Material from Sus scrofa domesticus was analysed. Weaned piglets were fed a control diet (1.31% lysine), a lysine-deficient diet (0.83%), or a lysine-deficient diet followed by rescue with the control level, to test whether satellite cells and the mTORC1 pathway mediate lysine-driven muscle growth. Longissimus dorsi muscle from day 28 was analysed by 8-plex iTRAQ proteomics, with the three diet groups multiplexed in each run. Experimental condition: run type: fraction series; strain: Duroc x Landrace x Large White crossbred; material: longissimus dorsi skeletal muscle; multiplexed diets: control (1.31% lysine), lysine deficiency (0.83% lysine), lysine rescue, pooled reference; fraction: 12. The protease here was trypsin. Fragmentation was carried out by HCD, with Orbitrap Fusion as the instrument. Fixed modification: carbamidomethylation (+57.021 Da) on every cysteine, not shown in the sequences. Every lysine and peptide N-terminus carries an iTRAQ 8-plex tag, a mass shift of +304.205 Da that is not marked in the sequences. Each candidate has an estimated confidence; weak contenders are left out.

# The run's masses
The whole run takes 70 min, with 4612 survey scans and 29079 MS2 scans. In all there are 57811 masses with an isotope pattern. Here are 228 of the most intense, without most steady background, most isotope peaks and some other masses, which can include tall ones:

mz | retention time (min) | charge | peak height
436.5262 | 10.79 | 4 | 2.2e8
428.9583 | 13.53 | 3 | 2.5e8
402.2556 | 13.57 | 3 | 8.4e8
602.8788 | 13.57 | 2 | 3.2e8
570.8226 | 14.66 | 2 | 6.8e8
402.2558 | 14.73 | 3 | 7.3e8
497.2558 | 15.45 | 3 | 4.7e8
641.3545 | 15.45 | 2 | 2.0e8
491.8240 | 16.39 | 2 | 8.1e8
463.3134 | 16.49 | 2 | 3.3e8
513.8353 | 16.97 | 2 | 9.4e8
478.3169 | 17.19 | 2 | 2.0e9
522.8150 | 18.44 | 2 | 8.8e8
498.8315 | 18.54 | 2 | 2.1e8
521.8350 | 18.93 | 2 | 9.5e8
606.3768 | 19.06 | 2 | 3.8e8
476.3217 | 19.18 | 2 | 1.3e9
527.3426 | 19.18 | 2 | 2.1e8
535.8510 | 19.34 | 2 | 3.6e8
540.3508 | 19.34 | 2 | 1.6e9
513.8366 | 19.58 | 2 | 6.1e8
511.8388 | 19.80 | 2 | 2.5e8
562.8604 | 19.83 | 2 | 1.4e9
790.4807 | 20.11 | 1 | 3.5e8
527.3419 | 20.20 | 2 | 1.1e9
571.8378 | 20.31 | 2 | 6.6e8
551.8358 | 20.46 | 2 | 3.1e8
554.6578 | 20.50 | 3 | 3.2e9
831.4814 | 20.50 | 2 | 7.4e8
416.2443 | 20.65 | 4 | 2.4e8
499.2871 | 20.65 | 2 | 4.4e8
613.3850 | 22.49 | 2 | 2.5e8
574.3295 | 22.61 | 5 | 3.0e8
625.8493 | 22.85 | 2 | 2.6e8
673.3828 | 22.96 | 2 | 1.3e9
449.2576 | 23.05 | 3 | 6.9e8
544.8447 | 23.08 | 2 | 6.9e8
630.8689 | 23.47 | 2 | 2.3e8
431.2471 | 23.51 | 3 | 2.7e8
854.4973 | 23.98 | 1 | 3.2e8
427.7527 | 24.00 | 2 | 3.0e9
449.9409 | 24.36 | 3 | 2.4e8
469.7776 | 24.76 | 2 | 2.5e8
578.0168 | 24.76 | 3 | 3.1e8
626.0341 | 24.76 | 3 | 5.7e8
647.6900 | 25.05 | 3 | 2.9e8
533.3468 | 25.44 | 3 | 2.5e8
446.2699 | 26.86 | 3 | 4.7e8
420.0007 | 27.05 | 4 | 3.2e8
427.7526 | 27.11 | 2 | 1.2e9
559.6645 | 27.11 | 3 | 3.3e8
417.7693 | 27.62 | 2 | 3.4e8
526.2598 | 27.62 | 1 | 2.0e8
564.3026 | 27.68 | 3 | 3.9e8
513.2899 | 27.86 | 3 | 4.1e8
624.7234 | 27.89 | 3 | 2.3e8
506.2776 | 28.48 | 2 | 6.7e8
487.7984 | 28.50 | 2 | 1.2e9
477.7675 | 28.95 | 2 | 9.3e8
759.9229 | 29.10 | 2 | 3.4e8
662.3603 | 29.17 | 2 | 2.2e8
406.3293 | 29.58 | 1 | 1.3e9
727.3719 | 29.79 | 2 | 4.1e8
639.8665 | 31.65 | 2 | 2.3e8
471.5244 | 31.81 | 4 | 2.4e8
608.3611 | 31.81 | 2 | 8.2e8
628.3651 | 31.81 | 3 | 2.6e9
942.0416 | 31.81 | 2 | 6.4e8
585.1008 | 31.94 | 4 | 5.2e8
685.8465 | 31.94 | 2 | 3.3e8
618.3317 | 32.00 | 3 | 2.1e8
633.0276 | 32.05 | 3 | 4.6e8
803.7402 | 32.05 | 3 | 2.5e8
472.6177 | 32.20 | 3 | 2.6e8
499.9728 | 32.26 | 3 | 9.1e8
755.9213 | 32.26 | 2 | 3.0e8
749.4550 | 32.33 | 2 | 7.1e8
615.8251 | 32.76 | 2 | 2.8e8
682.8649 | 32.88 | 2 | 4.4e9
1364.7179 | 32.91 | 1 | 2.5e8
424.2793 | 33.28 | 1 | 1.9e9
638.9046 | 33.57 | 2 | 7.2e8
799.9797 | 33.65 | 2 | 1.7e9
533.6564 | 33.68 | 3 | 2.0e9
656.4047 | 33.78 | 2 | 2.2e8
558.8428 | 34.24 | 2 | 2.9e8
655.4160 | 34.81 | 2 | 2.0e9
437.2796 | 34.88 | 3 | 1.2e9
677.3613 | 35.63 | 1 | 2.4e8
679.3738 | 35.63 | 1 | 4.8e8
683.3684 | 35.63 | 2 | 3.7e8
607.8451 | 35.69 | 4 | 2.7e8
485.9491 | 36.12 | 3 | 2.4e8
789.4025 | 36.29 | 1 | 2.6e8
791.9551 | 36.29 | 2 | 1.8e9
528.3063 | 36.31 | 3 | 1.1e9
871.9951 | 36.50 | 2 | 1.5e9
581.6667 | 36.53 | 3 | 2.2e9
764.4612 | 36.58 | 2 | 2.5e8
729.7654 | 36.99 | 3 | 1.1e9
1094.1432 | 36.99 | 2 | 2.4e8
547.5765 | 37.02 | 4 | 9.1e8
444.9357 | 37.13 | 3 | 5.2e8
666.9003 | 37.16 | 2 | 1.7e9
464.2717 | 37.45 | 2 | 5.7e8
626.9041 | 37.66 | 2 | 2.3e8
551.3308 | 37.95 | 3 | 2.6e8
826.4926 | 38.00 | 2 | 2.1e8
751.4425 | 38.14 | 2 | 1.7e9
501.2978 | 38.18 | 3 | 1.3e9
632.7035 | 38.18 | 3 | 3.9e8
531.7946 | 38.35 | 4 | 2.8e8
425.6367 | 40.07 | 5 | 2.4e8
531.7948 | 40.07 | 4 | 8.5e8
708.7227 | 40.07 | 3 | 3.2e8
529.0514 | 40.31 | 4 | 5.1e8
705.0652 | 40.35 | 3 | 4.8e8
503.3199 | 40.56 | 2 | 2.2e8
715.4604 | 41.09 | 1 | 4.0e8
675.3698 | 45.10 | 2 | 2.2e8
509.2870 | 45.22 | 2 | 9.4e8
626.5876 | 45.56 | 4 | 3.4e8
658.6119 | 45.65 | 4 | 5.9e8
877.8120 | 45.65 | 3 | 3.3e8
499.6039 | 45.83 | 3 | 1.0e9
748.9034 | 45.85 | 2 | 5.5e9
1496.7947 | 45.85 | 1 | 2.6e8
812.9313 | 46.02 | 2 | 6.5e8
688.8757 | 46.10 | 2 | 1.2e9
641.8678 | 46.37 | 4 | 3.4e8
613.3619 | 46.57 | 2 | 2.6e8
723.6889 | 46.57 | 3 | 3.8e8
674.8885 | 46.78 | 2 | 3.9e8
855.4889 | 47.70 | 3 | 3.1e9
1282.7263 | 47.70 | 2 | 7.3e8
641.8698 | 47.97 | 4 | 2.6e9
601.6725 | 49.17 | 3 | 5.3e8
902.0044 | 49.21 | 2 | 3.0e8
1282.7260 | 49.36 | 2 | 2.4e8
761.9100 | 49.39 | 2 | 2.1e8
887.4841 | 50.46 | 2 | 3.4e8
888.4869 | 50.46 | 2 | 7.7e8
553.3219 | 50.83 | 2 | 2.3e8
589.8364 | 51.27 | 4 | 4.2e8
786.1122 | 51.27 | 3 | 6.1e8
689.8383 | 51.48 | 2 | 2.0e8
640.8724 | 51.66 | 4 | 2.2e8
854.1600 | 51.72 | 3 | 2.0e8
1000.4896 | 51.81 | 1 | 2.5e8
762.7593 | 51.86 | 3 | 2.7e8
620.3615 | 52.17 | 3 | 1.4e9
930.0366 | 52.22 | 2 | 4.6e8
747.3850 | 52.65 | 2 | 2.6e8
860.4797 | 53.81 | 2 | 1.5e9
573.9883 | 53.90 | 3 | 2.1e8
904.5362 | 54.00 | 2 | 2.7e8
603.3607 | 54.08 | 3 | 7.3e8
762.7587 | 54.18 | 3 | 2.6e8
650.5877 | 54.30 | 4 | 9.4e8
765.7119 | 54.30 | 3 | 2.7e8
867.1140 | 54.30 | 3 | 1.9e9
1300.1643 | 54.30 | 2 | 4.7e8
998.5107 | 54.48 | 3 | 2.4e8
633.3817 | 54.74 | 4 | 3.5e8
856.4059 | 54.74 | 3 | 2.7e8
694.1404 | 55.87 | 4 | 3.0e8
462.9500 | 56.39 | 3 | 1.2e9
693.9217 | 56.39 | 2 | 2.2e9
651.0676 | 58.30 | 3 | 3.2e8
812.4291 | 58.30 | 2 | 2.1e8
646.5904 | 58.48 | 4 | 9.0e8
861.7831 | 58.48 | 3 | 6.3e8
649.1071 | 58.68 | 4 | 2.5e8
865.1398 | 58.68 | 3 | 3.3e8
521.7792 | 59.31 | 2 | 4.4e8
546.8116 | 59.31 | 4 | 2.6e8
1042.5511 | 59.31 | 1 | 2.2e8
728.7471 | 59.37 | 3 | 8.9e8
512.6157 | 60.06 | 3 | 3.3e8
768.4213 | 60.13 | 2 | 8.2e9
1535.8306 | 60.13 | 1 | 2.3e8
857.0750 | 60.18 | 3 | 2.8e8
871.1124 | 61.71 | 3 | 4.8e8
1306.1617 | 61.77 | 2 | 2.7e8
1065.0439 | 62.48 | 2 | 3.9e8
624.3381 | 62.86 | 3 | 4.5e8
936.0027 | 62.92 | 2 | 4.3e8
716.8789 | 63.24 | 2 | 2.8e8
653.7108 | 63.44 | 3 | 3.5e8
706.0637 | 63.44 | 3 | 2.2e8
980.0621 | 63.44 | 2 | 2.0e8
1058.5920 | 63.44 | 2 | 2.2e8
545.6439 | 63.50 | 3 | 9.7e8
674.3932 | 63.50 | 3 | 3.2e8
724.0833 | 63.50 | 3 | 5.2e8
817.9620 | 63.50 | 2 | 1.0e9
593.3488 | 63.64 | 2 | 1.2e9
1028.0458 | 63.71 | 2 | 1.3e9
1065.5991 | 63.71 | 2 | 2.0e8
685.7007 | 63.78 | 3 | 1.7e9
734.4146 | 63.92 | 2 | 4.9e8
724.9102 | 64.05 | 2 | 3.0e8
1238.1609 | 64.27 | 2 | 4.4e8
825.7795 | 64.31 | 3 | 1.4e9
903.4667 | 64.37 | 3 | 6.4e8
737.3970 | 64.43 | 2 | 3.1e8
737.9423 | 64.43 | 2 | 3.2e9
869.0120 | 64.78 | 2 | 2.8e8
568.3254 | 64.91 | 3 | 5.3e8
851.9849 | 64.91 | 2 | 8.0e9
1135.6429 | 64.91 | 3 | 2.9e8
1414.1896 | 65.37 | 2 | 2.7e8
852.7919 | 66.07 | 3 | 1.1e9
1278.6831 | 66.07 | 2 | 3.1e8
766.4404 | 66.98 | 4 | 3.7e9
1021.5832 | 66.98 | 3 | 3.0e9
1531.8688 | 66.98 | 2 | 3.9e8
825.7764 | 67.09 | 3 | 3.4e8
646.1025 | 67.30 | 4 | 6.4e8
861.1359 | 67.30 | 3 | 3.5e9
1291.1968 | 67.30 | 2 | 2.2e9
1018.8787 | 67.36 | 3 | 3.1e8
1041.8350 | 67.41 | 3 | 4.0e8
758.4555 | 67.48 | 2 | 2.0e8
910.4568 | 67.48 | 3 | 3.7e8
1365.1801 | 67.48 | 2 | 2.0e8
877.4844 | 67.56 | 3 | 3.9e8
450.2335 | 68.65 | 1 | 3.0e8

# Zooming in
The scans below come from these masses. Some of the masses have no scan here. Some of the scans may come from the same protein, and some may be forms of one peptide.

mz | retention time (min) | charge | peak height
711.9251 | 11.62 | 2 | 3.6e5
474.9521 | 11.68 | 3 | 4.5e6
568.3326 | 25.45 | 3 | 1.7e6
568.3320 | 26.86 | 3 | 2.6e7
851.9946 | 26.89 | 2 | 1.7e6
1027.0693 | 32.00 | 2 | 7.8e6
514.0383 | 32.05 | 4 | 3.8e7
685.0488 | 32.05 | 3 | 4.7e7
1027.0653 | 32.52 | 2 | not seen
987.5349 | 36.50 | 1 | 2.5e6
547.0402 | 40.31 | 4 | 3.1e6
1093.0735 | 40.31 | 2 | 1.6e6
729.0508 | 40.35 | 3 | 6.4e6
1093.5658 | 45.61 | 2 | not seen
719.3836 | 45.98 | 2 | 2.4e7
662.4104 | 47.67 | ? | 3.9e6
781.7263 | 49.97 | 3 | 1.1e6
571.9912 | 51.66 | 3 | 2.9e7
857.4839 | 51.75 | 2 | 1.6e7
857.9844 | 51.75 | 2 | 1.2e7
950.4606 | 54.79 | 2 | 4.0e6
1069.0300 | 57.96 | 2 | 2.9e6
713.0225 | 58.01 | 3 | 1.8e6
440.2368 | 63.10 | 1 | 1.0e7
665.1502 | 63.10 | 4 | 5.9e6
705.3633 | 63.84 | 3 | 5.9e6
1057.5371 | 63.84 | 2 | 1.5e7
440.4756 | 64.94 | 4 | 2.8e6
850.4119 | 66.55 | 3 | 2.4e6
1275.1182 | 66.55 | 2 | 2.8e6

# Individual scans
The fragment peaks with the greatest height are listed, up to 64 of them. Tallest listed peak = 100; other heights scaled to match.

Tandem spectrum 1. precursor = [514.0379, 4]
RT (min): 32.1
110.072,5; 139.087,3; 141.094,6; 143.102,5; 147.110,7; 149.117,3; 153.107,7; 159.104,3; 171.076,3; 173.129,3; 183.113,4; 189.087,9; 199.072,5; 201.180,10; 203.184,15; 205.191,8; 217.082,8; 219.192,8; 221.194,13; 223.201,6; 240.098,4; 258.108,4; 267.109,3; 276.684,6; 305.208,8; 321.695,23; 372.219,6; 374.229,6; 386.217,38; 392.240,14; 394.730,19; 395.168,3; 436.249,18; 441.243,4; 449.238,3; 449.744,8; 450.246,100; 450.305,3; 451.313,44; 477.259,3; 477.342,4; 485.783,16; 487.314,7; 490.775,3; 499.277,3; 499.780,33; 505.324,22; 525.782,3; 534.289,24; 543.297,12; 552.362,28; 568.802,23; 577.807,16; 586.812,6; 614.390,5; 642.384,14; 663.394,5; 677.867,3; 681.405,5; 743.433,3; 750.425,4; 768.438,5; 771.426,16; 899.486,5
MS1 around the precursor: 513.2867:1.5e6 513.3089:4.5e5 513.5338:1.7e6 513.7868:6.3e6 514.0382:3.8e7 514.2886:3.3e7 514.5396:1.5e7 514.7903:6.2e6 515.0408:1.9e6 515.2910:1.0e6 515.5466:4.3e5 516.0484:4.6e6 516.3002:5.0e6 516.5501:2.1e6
Fragment assignments:
451.313 y1
552.362 y2
276.684 y2++
681.405 y3
768.438 y4
392.240 b1
505.324 b2
642.384 b3
321.695 b3++
771.426 b4
386.217 b4++
899.486 b5
450.246 b5++
499.780 b6++
543.297 b7++
586.812 b8++
663.394 y3-H2O
750.425 y4-H2O
487.314 b2-H2O
441.243 b5-H2O++
490.775 b6-H2O++
534.289 b7-H2O++
577.807 b8-H2O++
677.867 b10-H2O++
614.390 a3
743.433 a4
189.087 internal-SE-CO
199.072 internal-SE-H2O
217.082 internal-SE
240.098 internal-EQ-H2O
258.108 internal-EQ
267.109 internal-HE
395.168 internal-HEQ
110.072 Imm-H
Proposed sequence: SIHEQVSSISETK (confidence 99%)

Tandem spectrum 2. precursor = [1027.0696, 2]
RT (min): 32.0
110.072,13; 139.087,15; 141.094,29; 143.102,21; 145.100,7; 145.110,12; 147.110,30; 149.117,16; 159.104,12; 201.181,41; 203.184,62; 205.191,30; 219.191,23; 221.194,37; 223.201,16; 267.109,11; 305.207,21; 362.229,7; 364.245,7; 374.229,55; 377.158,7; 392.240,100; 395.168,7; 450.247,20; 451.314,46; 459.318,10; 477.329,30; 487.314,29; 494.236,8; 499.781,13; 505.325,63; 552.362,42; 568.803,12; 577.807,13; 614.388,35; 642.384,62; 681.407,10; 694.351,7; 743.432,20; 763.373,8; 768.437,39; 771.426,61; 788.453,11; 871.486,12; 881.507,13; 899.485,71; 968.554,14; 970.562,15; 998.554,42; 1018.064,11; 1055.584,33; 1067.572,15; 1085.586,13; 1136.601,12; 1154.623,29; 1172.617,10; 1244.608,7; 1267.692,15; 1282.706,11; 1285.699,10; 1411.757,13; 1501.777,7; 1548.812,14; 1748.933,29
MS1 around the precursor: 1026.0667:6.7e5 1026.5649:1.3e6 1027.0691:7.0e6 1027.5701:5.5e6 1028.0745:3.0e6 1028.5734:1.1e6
The same neutral mass as scan 1, in a different charge state and at about the same time. The peaks in common include that scan's b3, b4, b5, b6++, y1, y2, y3 and y4.
Fragment assignments:
451.314 y1
552.362 y2
681.407 y3
768.437 y4
968.554 y6
1055.584 y7
1282.706 y9
1411.757 y10
1548.812 y11
392.240 b1
505.325 b2
642.384 b3
771.426 b4
899.485 b5
998.554 b6
499.781 b6++
1085.586 b7
1172.617 b8
1285.699 b9
1501.777 b11
487.314 b2-H2O
1067.572 b7-H2O
577.807 b8-H2O++
1267.692 b9-H2O
364.245 a1
477.329 a2
614.388 a3
743.432 a4
871.486 a5
970.562 a6
1018.064 precursor-H2O++
267.109 internal-HE
377.158 internal-HEQ-H2O
395.168 internal-HEQ
494.236 internal-HEQV
110.072 Imm-H
Proposed sequence: SIHEQVSSISETK (confidence 99%)

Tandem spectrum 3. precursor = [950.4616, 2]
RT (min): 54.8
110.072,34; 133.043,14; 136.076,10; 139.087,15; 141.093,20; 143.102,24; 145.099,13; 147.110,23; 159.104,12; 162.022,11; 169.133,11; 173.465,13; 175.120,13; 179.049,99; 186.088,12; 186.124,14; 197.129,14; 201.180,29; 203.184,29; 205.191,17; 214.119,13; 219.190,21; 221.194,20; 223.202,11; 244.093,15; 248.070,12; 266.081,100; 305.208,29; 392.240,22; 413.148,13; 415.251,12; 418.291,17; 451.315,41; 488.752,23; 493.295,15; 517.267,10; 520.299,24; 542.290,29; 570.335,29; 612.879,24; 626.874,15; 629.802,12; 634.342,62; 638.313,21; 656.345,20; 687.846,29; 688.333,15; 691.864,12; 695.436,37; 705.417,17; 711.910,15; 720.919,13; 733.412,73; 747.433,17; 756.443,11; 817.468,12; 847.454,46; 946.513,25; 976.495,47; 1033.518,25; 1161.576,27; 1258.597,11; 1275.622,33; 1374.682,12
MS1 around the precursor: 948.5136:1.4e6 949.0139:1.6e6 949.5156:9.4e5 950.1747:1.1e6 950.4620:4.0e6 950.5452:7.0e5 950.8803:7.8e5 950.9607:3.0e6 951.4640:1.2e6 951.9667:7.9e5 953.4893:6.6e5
Fragment assignments:
179.049 y1
266.081 y2
413.148 y3
392.240 b1
520.299 b2
634.342 b3
733.412 b4
847.454 b5
976.495 b6
1033.518 b7
1161.576 b8
1275.622 b9
1374.682 b10
248.070 y2-H2O
1258.597 b9-NH3
705.417 a4
133.043 Imm-C(cam)
Proposed sequence: SQNVNEGQNVLFSC (confidence 99%)

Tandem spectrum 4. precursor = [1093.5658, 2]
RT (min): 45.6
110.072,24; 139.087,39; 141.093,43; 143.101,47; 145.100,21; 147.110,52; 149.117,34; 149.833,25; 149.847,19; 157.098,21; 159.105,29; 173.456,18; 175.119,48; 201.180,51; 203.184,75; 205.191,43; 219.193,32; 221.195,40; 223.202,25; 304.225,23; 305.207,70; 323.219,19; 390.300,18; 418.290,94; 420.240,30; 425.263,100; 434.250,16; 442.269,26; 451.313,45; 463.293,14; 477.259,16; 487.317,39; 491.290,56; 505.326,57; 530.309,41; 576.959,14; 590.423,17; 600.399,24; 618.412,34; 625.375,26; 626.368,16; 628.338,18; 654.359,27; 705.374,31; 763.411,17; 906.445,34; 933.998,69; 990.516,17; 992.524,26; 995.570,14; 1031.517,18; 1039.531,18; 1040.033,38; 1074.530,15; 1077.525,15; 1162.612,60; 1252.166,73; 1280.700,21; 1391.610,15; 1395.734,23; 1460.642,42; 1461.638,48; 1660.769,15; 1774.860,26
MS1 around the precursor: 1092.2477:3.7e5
Fragment assignments:
451.313 y1
625.375 y3
995.570 y6
1280.700 y9
1395.734 y10
491.290 b1
654.359 b2
906.445 b4
463.293 a1
626.368 a2
763.411 a3
110.072 Imm-H
Proposed sequence: WYHN(deam)GVELQESSK (confidence 85%); or something else (confidence 15%)

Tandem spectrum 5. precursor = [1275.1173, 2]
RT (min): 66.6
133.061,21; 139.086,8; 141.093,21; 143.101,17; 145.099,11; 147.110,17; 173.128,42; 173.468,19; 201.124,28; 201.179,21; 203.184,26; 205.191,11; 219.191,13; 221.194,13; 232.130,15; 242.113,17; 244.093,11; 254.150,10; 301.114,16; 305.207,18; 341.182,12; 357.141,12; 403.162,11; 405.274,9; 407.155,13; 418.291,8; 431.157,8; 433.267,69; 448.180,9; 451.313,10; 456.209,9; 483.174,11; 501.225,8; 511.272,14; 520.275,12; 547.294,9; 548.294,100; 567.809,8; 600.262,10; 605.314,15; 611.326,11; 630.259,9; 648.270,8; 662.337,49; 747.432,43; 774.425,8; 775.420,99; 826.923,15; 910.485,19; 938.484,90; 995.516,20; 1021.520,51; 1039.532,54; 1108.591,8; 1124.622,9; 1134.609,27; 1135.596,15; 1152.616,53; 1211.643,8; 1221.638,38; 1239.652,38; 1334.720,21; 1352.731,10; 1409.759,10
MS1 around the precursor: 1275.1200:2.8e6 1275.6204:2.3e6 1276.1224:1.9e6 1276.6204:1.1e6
Fragment assignments:
133.061 y1
232.130 y2
433.267 b1
548.294 b2
605.314 b3
662.337 b4
775.420 b5
938.484 b6
1039.532 b7
1152.616 b8
1239.652 b9
1352.731 b10
1409.759 b11
1021.520 b7-H2O
1134.609 b8-H2O
1135.596 b8-NH3
1221.638 b9-H2O
1334.720 b10-H2O
405.274 a1
747.432 a5
910.485 a6
1124.622 a8
173.128 internal-LS-CO
201.124 internal-LS
244.093 internal-NE
301.114 internal-GNE
407.155 internal-FGSD
448.180 internal-GNEF
Proposed sequence: QDGGLYTLSLGNEFGSDSATVN (confidence 99%)

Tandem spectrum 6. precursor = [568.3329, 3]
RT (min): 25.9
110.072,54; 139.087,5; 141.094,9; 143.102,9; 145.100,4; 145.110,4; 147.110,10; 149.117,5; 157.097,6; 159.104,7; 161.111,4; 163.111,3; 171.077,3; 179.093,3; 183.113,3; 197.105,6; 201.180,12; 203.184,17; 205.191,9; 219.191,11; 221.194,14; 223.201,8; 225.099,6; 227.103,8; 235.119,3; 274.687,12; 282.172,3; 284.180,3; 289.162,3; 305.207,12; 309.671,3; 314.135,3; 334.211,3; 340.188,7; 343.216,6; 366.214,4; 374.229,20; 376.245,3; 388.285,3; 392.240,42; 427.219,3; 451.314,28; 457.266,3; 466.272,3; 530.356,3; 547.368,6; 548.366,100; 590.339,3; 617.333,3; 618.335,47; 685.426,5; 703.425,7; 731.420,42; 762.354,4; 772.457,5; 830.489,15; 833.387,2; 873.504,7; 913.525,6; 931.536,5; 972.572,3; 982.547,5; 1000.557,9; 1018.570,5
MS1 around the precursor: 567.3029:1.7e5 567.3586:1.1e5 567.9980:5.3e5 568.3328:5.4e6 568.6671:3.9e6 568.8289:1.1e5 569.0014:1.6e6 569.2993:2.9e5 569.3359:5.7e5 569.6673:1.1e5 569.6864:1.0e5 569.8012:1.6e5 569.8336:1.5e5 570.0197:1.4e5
Fragment assignments:
451.314 y1
548.366 y2
274.687 y2++
685.426 y3
343.216 y3++
772.457 y4
873.504 y5
972.572 y6
392.240 b1
618.335 b3
731.420 b4
830.489 b5
931.536 b6
1018.570 b7
530.356 y2-H2O
913.525 b6-H2O
1000.557 b7-H2O
590.339 a3
703.425 a4
225.099 internal-SH
227.103 internal-PE
235.119 internal-HP
110.072 Imm-H
Proposed sequence: SPELVTSHPK (confidence 99%)

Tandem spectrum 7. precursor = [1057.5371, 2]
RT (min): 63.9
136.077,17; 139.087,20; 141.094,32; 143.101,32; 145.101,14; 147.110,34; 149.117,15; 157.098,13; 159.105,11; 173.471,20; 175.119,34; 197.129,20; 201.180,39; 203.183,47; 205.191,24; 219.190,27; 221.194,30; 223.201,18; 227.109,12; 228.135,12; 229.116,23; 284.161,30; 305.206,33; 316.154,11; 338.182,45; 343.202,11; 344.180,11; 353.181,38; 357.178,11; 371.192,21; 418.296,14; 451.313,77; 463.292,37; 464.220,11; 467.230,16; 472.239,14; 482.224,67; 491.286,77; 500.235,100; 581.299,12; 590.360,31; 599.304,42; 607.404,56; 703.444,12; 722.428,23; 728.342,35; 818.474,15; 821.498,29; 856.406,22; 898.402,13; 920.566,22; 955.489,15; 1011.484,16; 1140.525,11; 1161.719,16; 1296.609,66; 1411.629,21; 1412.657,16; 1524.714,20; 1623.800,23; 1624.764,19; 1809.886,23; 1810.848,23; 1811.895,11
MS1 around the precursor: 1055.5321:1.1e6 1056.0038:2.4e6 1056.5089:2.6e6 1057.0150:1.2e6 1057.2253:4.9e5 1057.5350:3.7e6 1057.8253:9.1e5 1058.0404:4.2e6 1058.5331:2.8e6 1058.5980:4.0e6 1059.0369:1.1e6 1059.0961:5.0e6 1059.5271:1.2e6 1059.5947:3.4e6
Fragment assignments:
175.119 y1
338.182 y2
467.230 y3
898.402 y7
1011.484 y8
1140.525 y9
1296.609 y11
1411.629 y12
1524.714 y13
1623.800 y14
491.286 b1
590.360 b2
703.444 b3
818.474 b4
463.292 a1
344.180 internal-ELT
136.077 Imm-Y
Proposed sequence: WVLN(deam)GVELTNSEEYR (confidence 99%)

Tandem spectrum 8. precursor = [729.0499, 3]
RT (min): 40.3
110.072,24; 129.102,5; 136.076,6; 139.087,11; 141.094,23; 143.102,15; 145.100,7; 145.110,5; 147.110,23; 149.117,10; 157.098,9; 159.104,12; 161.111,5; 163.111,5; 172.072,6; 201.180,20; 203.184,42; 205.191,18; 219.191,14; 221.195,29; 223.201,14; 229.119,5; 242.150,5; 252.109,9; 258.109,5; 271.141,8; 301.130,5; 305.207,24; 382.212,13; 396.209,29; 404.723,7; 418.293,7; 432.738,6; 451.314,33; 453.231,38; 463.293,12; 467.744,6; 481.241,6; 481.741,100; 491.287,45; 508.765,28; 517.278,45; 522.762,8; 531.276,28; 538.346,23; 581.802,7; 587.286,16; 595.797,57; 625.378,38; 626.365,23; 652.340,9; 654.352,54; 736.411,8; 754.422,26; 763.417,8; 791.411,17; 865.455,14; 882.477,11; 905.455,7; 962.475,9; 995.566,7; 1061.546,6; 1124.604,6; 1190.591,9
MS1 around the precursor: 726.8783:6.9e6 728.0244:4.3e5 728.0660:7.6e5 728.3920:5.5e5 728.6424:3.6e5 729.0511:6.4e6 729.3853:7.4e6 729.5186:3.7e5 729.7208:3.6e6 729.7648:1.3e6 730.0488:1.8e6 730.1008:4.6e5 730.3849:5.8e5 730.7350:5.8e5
Against scan 4, the neutral mass is about 0.99 Da lighter. The peaks in common include that scan's b1, b2, y1, y3 and y6. Moved by the same mass: scan 4's b4 to 905.455.
Fragment assignments:
451.314 y1
538.346 y2
625.378 y3
754.422 y4
882.477 y5
995.566 y6
1124.604 y7
491.287 b1
654.352 b2
791.411 b3
396.209 b3++
905.455 b4
453.231 b4++
962.475 b5
481.741 b5++
1061.546 b6
531.276 b6++
1190.591 b7
595.797 b7++
652.340 b8++
736.411 y4-H2O
865.455 y5-NH3
432.738 y5-H2O++
522.762 b6-NH3++
587.286 b7-NH3++
463.293 a1
626.365 a2
763.417 a3
129.102 internal-GV-CO
157.098 internal-GV
172.072 internal-NG
229.119 internal-VE
242.150 internal-LQ
252.109 internal-HN
258.109 internal-QE
271.141 internal-NGV
301.130 internal-YH
110.072 Imm-H
136.076 Imm-Y
Proposed sequence: WYHNGVELQESSK (confidence 99%)

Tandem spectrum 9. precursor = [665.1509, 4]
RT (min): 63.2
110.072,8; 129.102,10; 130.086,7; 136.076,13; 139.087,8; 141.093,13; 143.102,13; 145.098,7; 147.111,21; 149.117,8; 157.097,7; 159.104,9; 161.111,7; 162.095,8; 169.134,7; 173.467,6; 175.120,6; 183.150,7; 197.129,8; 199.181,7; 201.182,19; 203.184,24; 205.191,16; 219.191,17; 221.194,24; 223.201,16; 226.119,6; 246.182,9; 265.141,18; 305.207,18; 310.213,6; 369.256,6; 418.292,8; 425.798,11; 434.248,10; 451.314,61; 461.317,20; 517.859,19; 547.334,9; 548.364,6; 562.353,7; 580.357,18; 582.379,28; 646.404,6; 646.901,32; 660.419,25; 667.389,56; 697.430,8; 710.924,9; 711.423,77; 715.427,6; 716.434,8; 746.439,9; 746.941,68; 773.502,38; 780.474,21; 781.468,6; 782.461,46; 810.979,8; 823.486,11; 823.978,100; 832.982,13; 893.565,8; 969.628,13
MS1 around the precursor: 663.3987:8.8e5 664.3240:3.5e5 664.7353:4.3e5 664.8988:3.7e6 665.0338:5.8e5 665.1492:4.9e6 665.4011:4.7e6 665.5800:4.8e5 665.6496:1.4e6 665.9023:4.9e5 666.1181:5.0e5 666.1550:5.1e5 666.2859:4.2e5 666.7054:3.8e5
Fragment assignments:
451.314 y1
580.357 y2
667.389 y3
780.474 y4
893.565 y5
547.334 y7++
369.256 b1++
425.798 b2++
461.317 b3++
517.859 b4++
582.379 b5++
646.901 b6++
711.423 b7++
746.941 b8++
782.461 b9++
832.982 b10++
562.353 y2-H2O
823.978 b10-H2O++
Proposed sequence: KLALEEEAATVLISEK with an M+1 precursor (confidence 99%)

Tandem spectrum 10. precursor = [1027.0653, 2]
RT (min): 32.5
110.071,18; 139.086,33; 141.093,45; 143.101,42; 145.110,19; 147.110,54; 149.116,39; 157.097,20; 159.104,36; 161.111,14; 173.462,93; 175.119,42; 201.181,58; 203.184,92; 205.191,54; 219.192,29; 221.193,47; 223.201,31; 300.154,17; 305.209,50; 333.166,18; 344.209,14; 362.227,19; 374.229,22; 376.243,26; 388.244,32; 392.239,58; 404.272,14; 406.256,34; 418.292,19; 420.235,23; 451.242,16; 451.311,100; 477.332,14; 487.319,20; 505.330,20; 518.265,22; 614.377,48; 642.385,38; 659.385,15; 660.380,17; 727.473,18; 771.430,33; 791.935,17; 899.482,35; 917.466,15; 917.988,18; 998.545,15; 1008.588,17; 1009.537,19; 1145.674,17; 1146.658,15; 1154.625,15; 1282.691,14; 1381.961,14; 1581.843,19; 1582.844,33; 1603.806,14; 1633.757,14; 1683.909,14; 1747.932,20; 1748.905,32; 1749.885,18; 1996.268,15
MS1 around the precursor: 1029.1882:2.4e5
The same neutral mass as scan 1, in a different charge state and at about the same time. Recurring here: scan 1's b1, b2, b3, b4, b5 and y1.
Fragment assignments:
451.311 y1
1282.691 y9
392.239 b1
505.330 b2
642.385 b3
771.430 b4
899.482 b5
998.545 b6
487.319 b2-H2O
1154.625 b8-H2O
477.332 a2
614.377 a3
110.071 Imm-H
305.209 intact tag
Proposed sequence: SIHEQVSSISETK (confidence 99%)

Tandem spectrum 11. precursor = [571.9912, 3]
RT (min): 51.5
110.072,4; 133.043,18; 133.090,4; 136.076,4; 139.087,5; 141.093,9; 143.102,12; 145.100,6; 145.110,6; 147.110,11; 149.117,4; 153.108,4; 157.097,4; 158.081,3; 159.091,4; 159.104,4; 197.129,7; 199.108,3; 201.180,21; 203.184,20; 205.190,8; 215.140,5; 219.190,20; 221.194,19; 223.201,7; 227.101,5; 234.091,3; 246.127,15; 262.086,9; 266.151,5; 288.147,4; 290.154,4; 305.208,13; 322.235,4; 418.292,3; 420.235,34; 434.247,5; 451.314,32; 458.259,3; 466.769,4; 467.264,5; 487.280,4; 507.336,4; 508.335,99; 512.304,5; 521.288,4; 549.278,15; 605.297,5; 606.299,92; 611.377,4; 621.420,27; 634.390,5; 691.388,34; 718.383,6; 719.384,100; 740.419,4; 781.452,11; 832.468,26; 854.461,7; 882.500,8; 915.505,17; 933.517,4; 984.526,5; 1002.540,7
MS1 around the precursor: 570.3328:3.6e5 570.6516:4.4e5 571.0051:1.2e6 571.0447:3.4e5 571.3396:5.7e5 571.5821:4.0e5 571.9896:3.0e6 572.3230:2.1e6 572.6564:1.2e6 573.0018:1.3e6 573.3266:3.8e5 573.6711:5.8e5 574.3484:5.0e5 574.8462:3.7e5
Fragment assignments:
451.314 y1
508.335 y2
621.420 y3
781.452 y4
882.500 y5
420.235 b1
549.278 b2
606.299 b3
719.384 b4
832.468 b5
933.517 b6
915.505 b6-H2O
521.288 a2
691.388 a4
197.129 internal-LT-H2O
215.140 internal-LT
234.091 internal-TC-CO
262.086 internal-TC
133.043 Imm-C(cam)
305.208 intact tag
Proposed sequence: DEGILTCIGK (confidence 99%)

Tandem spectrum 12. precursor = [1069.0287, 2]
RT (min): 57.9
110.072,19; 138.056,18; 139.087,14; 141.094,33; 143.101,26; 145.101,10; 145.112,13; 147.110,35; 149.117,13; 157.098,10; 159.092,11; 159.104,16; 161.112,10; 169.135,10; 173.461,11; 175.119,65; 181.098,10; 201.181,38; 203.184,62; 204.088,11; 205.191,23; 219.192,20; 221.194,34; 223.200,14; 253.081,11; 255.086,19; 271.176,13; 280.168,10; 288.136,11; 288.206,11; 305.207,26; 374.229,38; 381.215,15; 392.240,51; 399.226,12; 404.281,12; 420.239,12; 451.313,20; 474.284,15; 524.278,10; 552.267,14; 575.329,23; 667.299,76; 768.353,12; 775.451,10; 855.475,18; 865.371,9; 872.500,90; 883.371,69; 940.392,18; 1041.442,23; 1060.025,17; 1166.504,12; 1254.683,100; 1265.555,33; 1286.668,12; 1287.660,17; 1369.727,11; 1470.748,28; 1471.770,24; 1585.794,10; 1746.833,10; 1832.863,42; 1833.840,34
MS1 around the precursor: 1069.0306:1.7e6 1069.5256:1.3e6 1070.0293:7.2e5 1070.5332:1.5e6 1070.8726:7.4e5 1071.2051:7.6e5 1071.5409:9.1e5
Fragment assignments:
175.119 y1
288.206 y2
474.284 y3
575.329 y4
775.451 y6
872.500 y7
1254.683 y11
1369.727 y12
1470.748 y13
1585.794 y14
392.240 b1
552.267 b2
667.299 b3
768.353 b4
883.371 b5
940.392 b6
1166.504 b8
1265.555 b9
271.176 y2-NH3
855.475 y7-NH3
865.371 b5-H2O
524.278 a2
1060.025 precursor-H2O++
288.136 internal-TW
399.226 internal-PTVT
159.092 Imm-W
Proposed sequence: SCDTDGEPVPTVTWLR (confidence 95%)

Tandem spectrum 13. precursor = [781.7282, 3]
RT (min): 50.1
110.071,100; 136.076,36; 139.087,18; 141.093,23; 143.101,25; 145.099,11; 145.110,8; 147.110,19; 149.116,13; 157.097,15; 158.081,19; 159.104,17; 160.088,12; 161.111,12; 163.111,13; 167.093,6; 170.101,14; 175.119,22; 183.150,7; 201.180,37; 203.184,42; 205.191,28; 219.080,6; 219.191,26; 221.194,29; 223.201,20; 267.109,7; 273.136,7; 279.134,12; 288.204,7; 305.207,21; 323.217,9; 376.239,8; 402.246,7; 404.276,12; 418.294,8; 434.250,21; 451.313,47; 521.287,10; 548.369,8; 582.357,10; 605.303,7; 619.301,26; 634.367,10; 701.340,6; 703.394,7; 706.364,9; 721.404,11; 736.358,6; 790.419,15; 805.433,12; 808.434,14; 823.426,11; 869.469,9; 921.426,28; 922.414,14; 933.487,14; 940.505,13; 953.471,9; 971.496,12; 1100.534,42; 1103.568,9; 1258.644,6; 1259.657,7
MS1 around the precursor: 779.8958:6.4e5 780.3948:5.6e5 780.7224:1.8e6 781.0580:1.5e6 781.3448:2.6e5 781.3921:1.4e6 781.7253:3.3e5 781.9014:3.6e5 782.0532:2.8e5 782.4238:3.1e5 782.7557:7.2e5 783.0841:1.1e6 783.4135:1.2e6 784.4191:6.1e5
Fragment assignments:
451.313 y1
582.357 y2
869.469 y5
940.505 y6
1103.568 y7
434.250 b1
521.287 b2
634.367 b3
721.404 b4
808.434 b5
971.496 b6
1100.534 b7
619.301 b8++
736.358 b10++
703.394 b4-H2O
790.419 b5-H2O
110.071 Imm-H
136.076 Imm-Y
Proposed sequence: ESLSSYEHYASAEMK with an M+3 precursor (confidence 99%)

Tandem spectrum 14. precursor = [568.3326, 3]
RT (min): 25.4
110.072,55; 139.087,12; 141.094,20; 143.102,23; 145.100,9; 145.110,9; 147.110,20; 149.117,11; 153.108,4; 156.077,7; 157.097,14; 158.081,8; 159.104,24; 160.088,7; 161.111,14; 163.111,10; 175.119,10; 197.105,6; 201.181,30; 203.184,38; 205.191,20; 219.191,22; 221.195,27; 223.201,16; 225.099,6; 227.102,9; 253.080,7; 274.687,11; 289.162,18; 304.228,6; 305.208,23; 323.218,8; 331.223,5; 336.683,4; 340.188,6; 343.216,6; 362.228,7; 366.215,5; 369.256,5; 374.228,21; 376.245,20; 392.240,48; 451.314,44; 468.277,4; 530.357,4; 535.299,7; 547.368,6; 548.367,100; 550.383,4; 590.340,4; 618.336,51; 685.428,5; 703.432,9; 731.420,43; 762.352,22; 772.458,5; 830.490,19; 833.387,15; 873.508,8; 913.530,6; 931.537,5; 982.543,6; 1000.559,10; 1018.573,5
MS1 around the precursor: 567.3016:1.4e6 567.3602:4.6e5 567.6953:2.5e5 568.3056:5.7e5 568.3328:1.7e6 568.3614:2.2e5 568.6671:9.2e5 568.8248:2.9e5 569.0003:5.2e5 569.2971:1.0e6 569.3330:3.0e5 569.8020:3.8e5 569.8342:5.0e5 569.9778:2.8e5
The same precursor as scan 6 and at about the same time. Recurring here: scan 6's b7, y1, y2, y2++, y3, y3++, y4 and y5.
Fragment assignments:
451.314 y1
548.367 y2
274.687 y2++
685.428 y3
343.216 y3++
772.458 y4
873.508 y5
392.240 b1
618.336 b3
731.420 b4
830.490 b5
931.537 b6
1018.573 b7
530.357 y2-H2O
913.530 b6-H2O
1000.559 b7-H2O
590.340 a3
225.099 internal-SH
227.102 internal-PE
110.072 Imm-H
Proposed sequence: SPELVTSHPK (confidence 99%)

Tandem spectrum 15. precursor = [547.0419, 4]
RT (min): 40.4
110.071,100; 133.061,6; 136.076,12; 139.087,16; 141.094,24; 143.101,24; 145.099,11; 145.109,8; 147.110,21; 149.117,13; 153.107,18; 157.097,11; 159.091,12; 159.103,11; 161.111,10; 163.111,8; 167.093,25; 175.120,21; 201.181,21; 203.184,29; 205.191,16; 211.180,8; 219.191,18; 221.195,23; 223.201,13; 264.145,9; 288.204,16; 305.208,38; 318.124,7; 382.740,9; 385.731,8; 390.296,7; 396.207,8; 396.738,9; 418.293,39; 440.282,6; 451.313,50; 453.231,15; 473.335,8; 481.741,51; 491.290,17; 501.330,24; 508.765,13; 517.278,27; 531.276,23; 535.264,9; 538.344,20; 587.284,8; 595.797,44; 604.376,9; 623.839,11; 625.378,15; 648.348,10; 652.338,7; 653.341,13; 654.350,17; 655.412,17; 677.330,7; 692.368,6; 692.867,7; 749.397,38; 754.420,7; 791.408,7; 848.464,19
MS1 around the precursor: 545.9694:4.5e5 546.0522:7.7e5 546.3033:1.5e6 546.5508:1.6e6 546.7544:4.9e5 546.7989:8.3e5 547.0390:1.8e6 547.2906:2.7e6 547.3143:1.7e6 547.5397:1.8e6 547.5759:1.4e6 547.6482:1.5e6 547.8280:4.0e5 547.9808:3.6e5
The same neutral mass as scan 8, at another charge and at about the same time. The peaks in common include that scan's b5++, b6++, b7++, b8++, y1, y2, y3 and y4.
Fragment assignments:
451.313 y1
538.344 y2
625.378 y3
754.420 y4
491.290 b1
654.350 b2
791.408 b3
396.207 b3++
453.231 b4++
481.741 b5++
531.276 b6++
595.797 b7++
652.338 b8++
587.284 b7-NH3++
110.071 Imm-H
136.076 Imm-Y
159.091 Imm-W
305.208 intact tag
Proposed sequence: WYHNGVELQESSK (confidence 99%)

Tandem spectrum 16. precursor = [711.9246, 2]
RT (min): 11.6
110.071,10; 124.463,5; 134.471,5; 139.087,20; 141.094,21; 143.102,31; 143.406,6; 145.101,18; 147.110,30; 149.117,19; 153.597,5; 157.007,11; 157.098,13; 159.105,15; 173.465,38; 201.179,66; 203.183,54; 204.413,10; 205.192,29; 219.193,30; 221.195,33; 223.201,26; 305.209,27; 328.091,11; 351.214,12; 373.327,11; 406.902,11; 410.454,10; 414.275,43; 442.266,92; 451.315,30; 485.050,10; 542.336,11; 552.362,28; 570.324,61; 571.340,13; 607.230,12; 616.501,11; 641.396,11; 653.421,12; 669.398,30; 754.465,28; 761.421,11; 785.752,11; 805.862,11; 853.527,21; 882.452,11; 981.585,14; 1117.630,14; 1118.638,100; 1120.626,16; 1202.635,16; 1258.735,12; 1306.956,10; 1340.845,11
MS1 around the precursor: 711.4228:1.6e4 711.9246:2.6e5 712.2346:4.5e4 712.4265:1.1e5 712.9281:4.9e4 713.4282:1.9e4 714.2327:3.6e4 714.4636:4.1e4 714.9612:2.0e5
Fragment assignments:
451.315 y1
552.362 y2
653.421 y3
754.465 y4
853.527 y5
981.585 y6
442.266 b1
570.324 b2
669.398 b3
414.275 a1
542.336 a2
641.396 a3
110.071 Imm-H
305.209 intact tag
Proposed sequence: HQVTTTK (confidence 99%)

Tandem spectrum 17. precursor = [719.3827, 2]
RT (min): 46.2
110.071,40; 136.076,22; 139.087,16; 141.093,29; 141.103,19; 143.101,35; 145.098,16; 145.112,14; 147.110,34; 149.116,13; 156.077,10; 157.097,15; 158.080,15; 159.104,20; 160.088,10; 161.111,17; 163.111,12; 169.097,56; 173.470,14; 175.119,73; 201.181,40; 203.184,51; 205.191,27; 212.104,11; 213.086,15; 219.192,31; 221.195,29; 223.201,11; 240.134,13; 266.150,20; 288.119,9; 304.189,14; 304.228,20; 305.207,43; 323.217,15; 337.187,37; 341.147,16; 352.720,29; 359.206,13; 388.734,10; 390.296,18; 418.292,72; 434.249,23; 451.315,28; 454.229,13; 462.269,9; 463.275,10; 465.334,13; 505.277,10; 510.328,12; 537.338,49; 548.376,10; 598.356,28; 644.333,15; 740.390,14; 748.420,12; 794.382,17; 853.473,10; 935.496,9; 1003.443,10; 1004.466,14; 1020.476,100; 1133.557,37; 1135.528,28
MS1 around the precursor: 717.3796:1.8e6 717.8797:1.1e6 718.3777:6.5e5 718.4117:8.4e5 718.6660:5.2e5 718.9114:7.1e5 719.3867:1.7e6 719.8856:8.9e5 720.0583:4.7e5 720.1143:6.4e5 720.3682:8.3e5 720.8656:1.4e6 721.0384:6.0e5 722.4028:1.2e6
Fragment assignments:
175.119 y1
794.382 y6
1020.476 y8
418.292 b1
1003.443 y8-NH3
390.296 a1
341.147 internal-PEN
454.229 internal-PENL
136.076 Imm-Y
Proposed sequence: LPENLYNDR (confidence 90%)

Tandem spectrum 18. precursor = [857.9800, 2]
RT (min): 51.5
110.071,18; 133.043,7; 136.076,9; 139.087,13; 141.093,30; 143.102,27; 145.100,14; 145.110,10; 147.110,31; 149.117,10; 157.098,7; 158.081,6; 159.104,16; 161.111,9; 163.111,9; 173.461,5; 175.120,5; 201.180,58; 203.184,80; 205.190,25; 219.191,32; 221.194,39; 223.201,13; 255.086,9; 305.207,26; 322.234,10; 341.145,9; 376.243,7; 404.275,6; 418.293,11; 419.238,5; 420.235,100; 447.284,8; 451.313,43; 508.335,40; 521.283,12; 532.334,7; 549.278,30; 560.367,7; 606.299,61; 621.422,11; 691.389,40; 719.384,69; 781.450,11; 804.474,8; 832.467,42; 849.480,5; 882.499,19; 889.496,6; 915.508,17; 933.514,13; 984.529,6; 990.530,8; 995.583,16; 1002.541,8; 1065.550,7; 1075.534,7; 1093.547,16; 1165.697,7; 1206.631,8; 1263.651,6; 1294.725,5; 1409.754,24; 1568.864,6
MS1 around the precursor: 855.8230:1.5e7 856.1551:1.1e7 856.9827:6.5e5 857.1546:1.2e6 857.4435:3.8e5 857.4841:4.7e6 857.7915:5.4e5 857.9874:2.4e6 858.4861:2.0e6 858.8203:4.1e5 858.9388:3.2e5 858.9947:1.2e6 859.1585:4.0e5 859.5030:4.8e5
Fragment assignments:
451.313 y1
508.335 y2
621.422 y3
781.450 y4
882.499 y5
995.583 y6
1165.697 y8
1294.725 y9
420.235 b1
549.278 b2
606.299 b3
719.384 b4
832.467 b5
933.514 b6
1093.547 b7
1206.631 b8
1263.651 b9
915.508 b6-H2O
1075.534 b7-H2O
521.283 a2
691.389 a4
804.474 a5
1065.550 a7
133.043 Imm-C(cam)
Proposed sequence: DEGILTCIGK with an M+1 precursor (confidence 99%)

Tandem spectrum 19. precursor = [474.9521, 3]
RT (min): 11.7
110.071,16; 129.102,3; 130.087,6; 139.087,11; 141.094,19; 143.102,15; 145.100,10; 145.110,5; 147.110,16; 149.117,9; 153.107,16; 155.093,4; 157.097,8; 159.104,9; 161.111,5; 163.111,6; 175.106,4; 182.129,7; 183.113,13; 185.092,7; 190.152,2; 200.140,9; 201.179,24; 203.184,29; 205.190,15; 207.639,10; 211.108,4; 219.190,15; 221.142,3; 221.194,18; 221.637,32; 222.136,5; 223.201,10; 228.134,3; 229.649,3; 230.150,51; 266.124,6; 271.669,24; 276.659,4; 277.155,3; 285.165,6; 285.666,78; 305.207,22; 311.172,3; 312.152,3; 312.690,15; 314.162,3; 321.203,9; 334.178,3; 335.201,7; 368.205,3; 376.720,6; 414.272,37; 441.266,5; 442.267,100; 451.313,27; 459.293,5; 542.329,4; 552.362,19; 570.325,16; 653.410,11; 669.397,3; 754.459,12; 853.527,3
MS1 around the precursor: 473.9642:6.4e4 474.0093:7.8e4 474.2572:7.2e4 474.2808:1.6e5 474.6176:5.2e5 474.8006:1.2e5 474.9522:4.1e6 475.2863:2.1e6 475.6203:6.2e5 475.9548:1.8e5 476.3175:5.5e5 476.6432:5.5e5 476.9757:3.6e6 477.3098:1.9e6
The same neutral mass as scan 16, at another charge and at about the same time. Shared peaks include scan 16's b1, b2, b3, y1, y2, y3, y4 and y5.
Fragment assignments:
451.313 y1
552.362 y2
653.410 y3
754.459 y4
853.527 y5
442.267 b1
221.637 b1++
570.325 b2
285.666 b2++
669.397 b3
335.201 b3++
276.659 b2-H2O++
277.155 b2-NH3++
376.720 b4-H2O++
414.272 a1
542.329 a2
200.140 internal-QV-CO
228.134 internal-QV
110.071 Imm-H
Proposed sequence: HQVTTTK (confidence 98%)

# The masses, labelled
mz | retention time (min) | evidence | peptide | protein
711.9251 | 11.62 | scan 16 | HQVTTTK | Titin (A0A480SN35)
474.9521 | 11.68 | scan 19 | HQVTTTK | Titin (A0A480SN35)
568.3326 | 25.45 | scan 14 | SPELVTSHPK | Titin (A0A480SN35)
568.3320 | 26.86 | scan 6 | SPELVTSHPK | Titin (A0A480SN35)
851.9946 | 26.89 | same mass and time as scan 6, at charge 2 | SPELVTSHPK | Titin (A0A480SN35)
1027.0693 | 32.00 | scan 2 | SIHEQVSSISETK | Titin (A0A480SN35)
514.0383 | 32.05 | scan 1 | SIHEQVSSISETK | Titin (A0A480SN35)
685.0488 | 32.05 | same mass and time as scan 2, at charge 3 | SIHEQVSSISETK | Titin (A0A480SN35)
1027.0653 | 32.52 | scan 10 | SIHEQVSSISETK | Titin (A0A480SN35)
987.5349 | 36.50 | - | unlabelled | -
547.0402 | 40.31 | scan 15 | WYHNGVELQESSK | Titin (A0A480SN35)
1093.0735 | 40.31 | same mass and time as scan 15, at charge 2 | WYHNGVELQESSK | Titin (A0A480SN35)
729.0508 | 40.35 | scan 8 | WYHNGVELQESSK | Titin (A0A480SN35)
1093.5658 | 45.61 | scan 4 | WYHN(deam)GVELQESSK | Titin (A0A480SN35)
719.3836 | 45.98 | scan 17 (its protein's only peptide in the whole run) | LPENLYNDR | UQCRB (rests on one peptide)
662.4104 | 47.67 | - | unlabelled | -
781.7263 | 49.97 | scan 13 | ESLSSYEHYASAEMK with an M+3 precursor | Titin (A0A480SN35)
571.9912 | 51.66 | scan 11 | DEGILTCIGK | Titin (A0A480SN35)
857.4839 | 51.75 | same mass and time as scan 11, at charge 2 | DEGILTCIGK | Titin (A0A480SN35)
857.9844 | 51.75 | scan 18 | DEGILTCIGK with an M+1 precursor | Titin (A0A480SN35)
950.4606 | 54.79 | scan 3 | SQNVNEGQNVLFSC | Titin (A0A480SN35)
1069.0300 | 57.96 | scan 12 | SCDTDGEPVPTVTWLR | Titin (A0A480SN35)
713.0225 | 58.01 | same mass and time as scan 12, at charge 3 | SCDTDGEPVPTVTWLR | Titin (A0A480SN35)
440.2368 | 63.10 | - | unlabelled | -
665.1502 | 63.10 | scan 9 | KLALEEEAATVLISEK with an M+1 precursor | Titin (A0A480SN35)
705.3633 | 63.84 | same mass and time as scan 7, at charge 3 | WVLN(deam)GVELTNSEEYR | Titin (A0A480SN35)
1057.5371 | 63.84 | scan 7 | WVLN(deam)GVELTNSEEYR | Titin (A0A480SN35)
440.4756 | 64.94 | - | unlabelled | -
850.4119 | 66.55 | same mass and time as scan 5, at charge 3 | QDGGLYTLSLGNEFGSDSATVN | Titin (A0A480SN35)
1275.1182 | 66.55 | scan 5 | QDGGLYTLSLGNEFGSDSATVN | Titin (A0A480SN35)

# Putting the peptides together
- Scans 1, 2, 3, 4, 5, 6, 7, 8, 9, 10, 11, 12, 13, 14, 15, 16, 18 and 19: 11 peptides of Titin (A0A480SN35). These scans cover residues 27182-27194, 27298-27312, 27356-27371, 27382-27388, 27462-27471, 27590-27602, 27782-27797, 27860-27874, 27893-27902, 27932-27945 and 28086-28107 of its 28113 residues.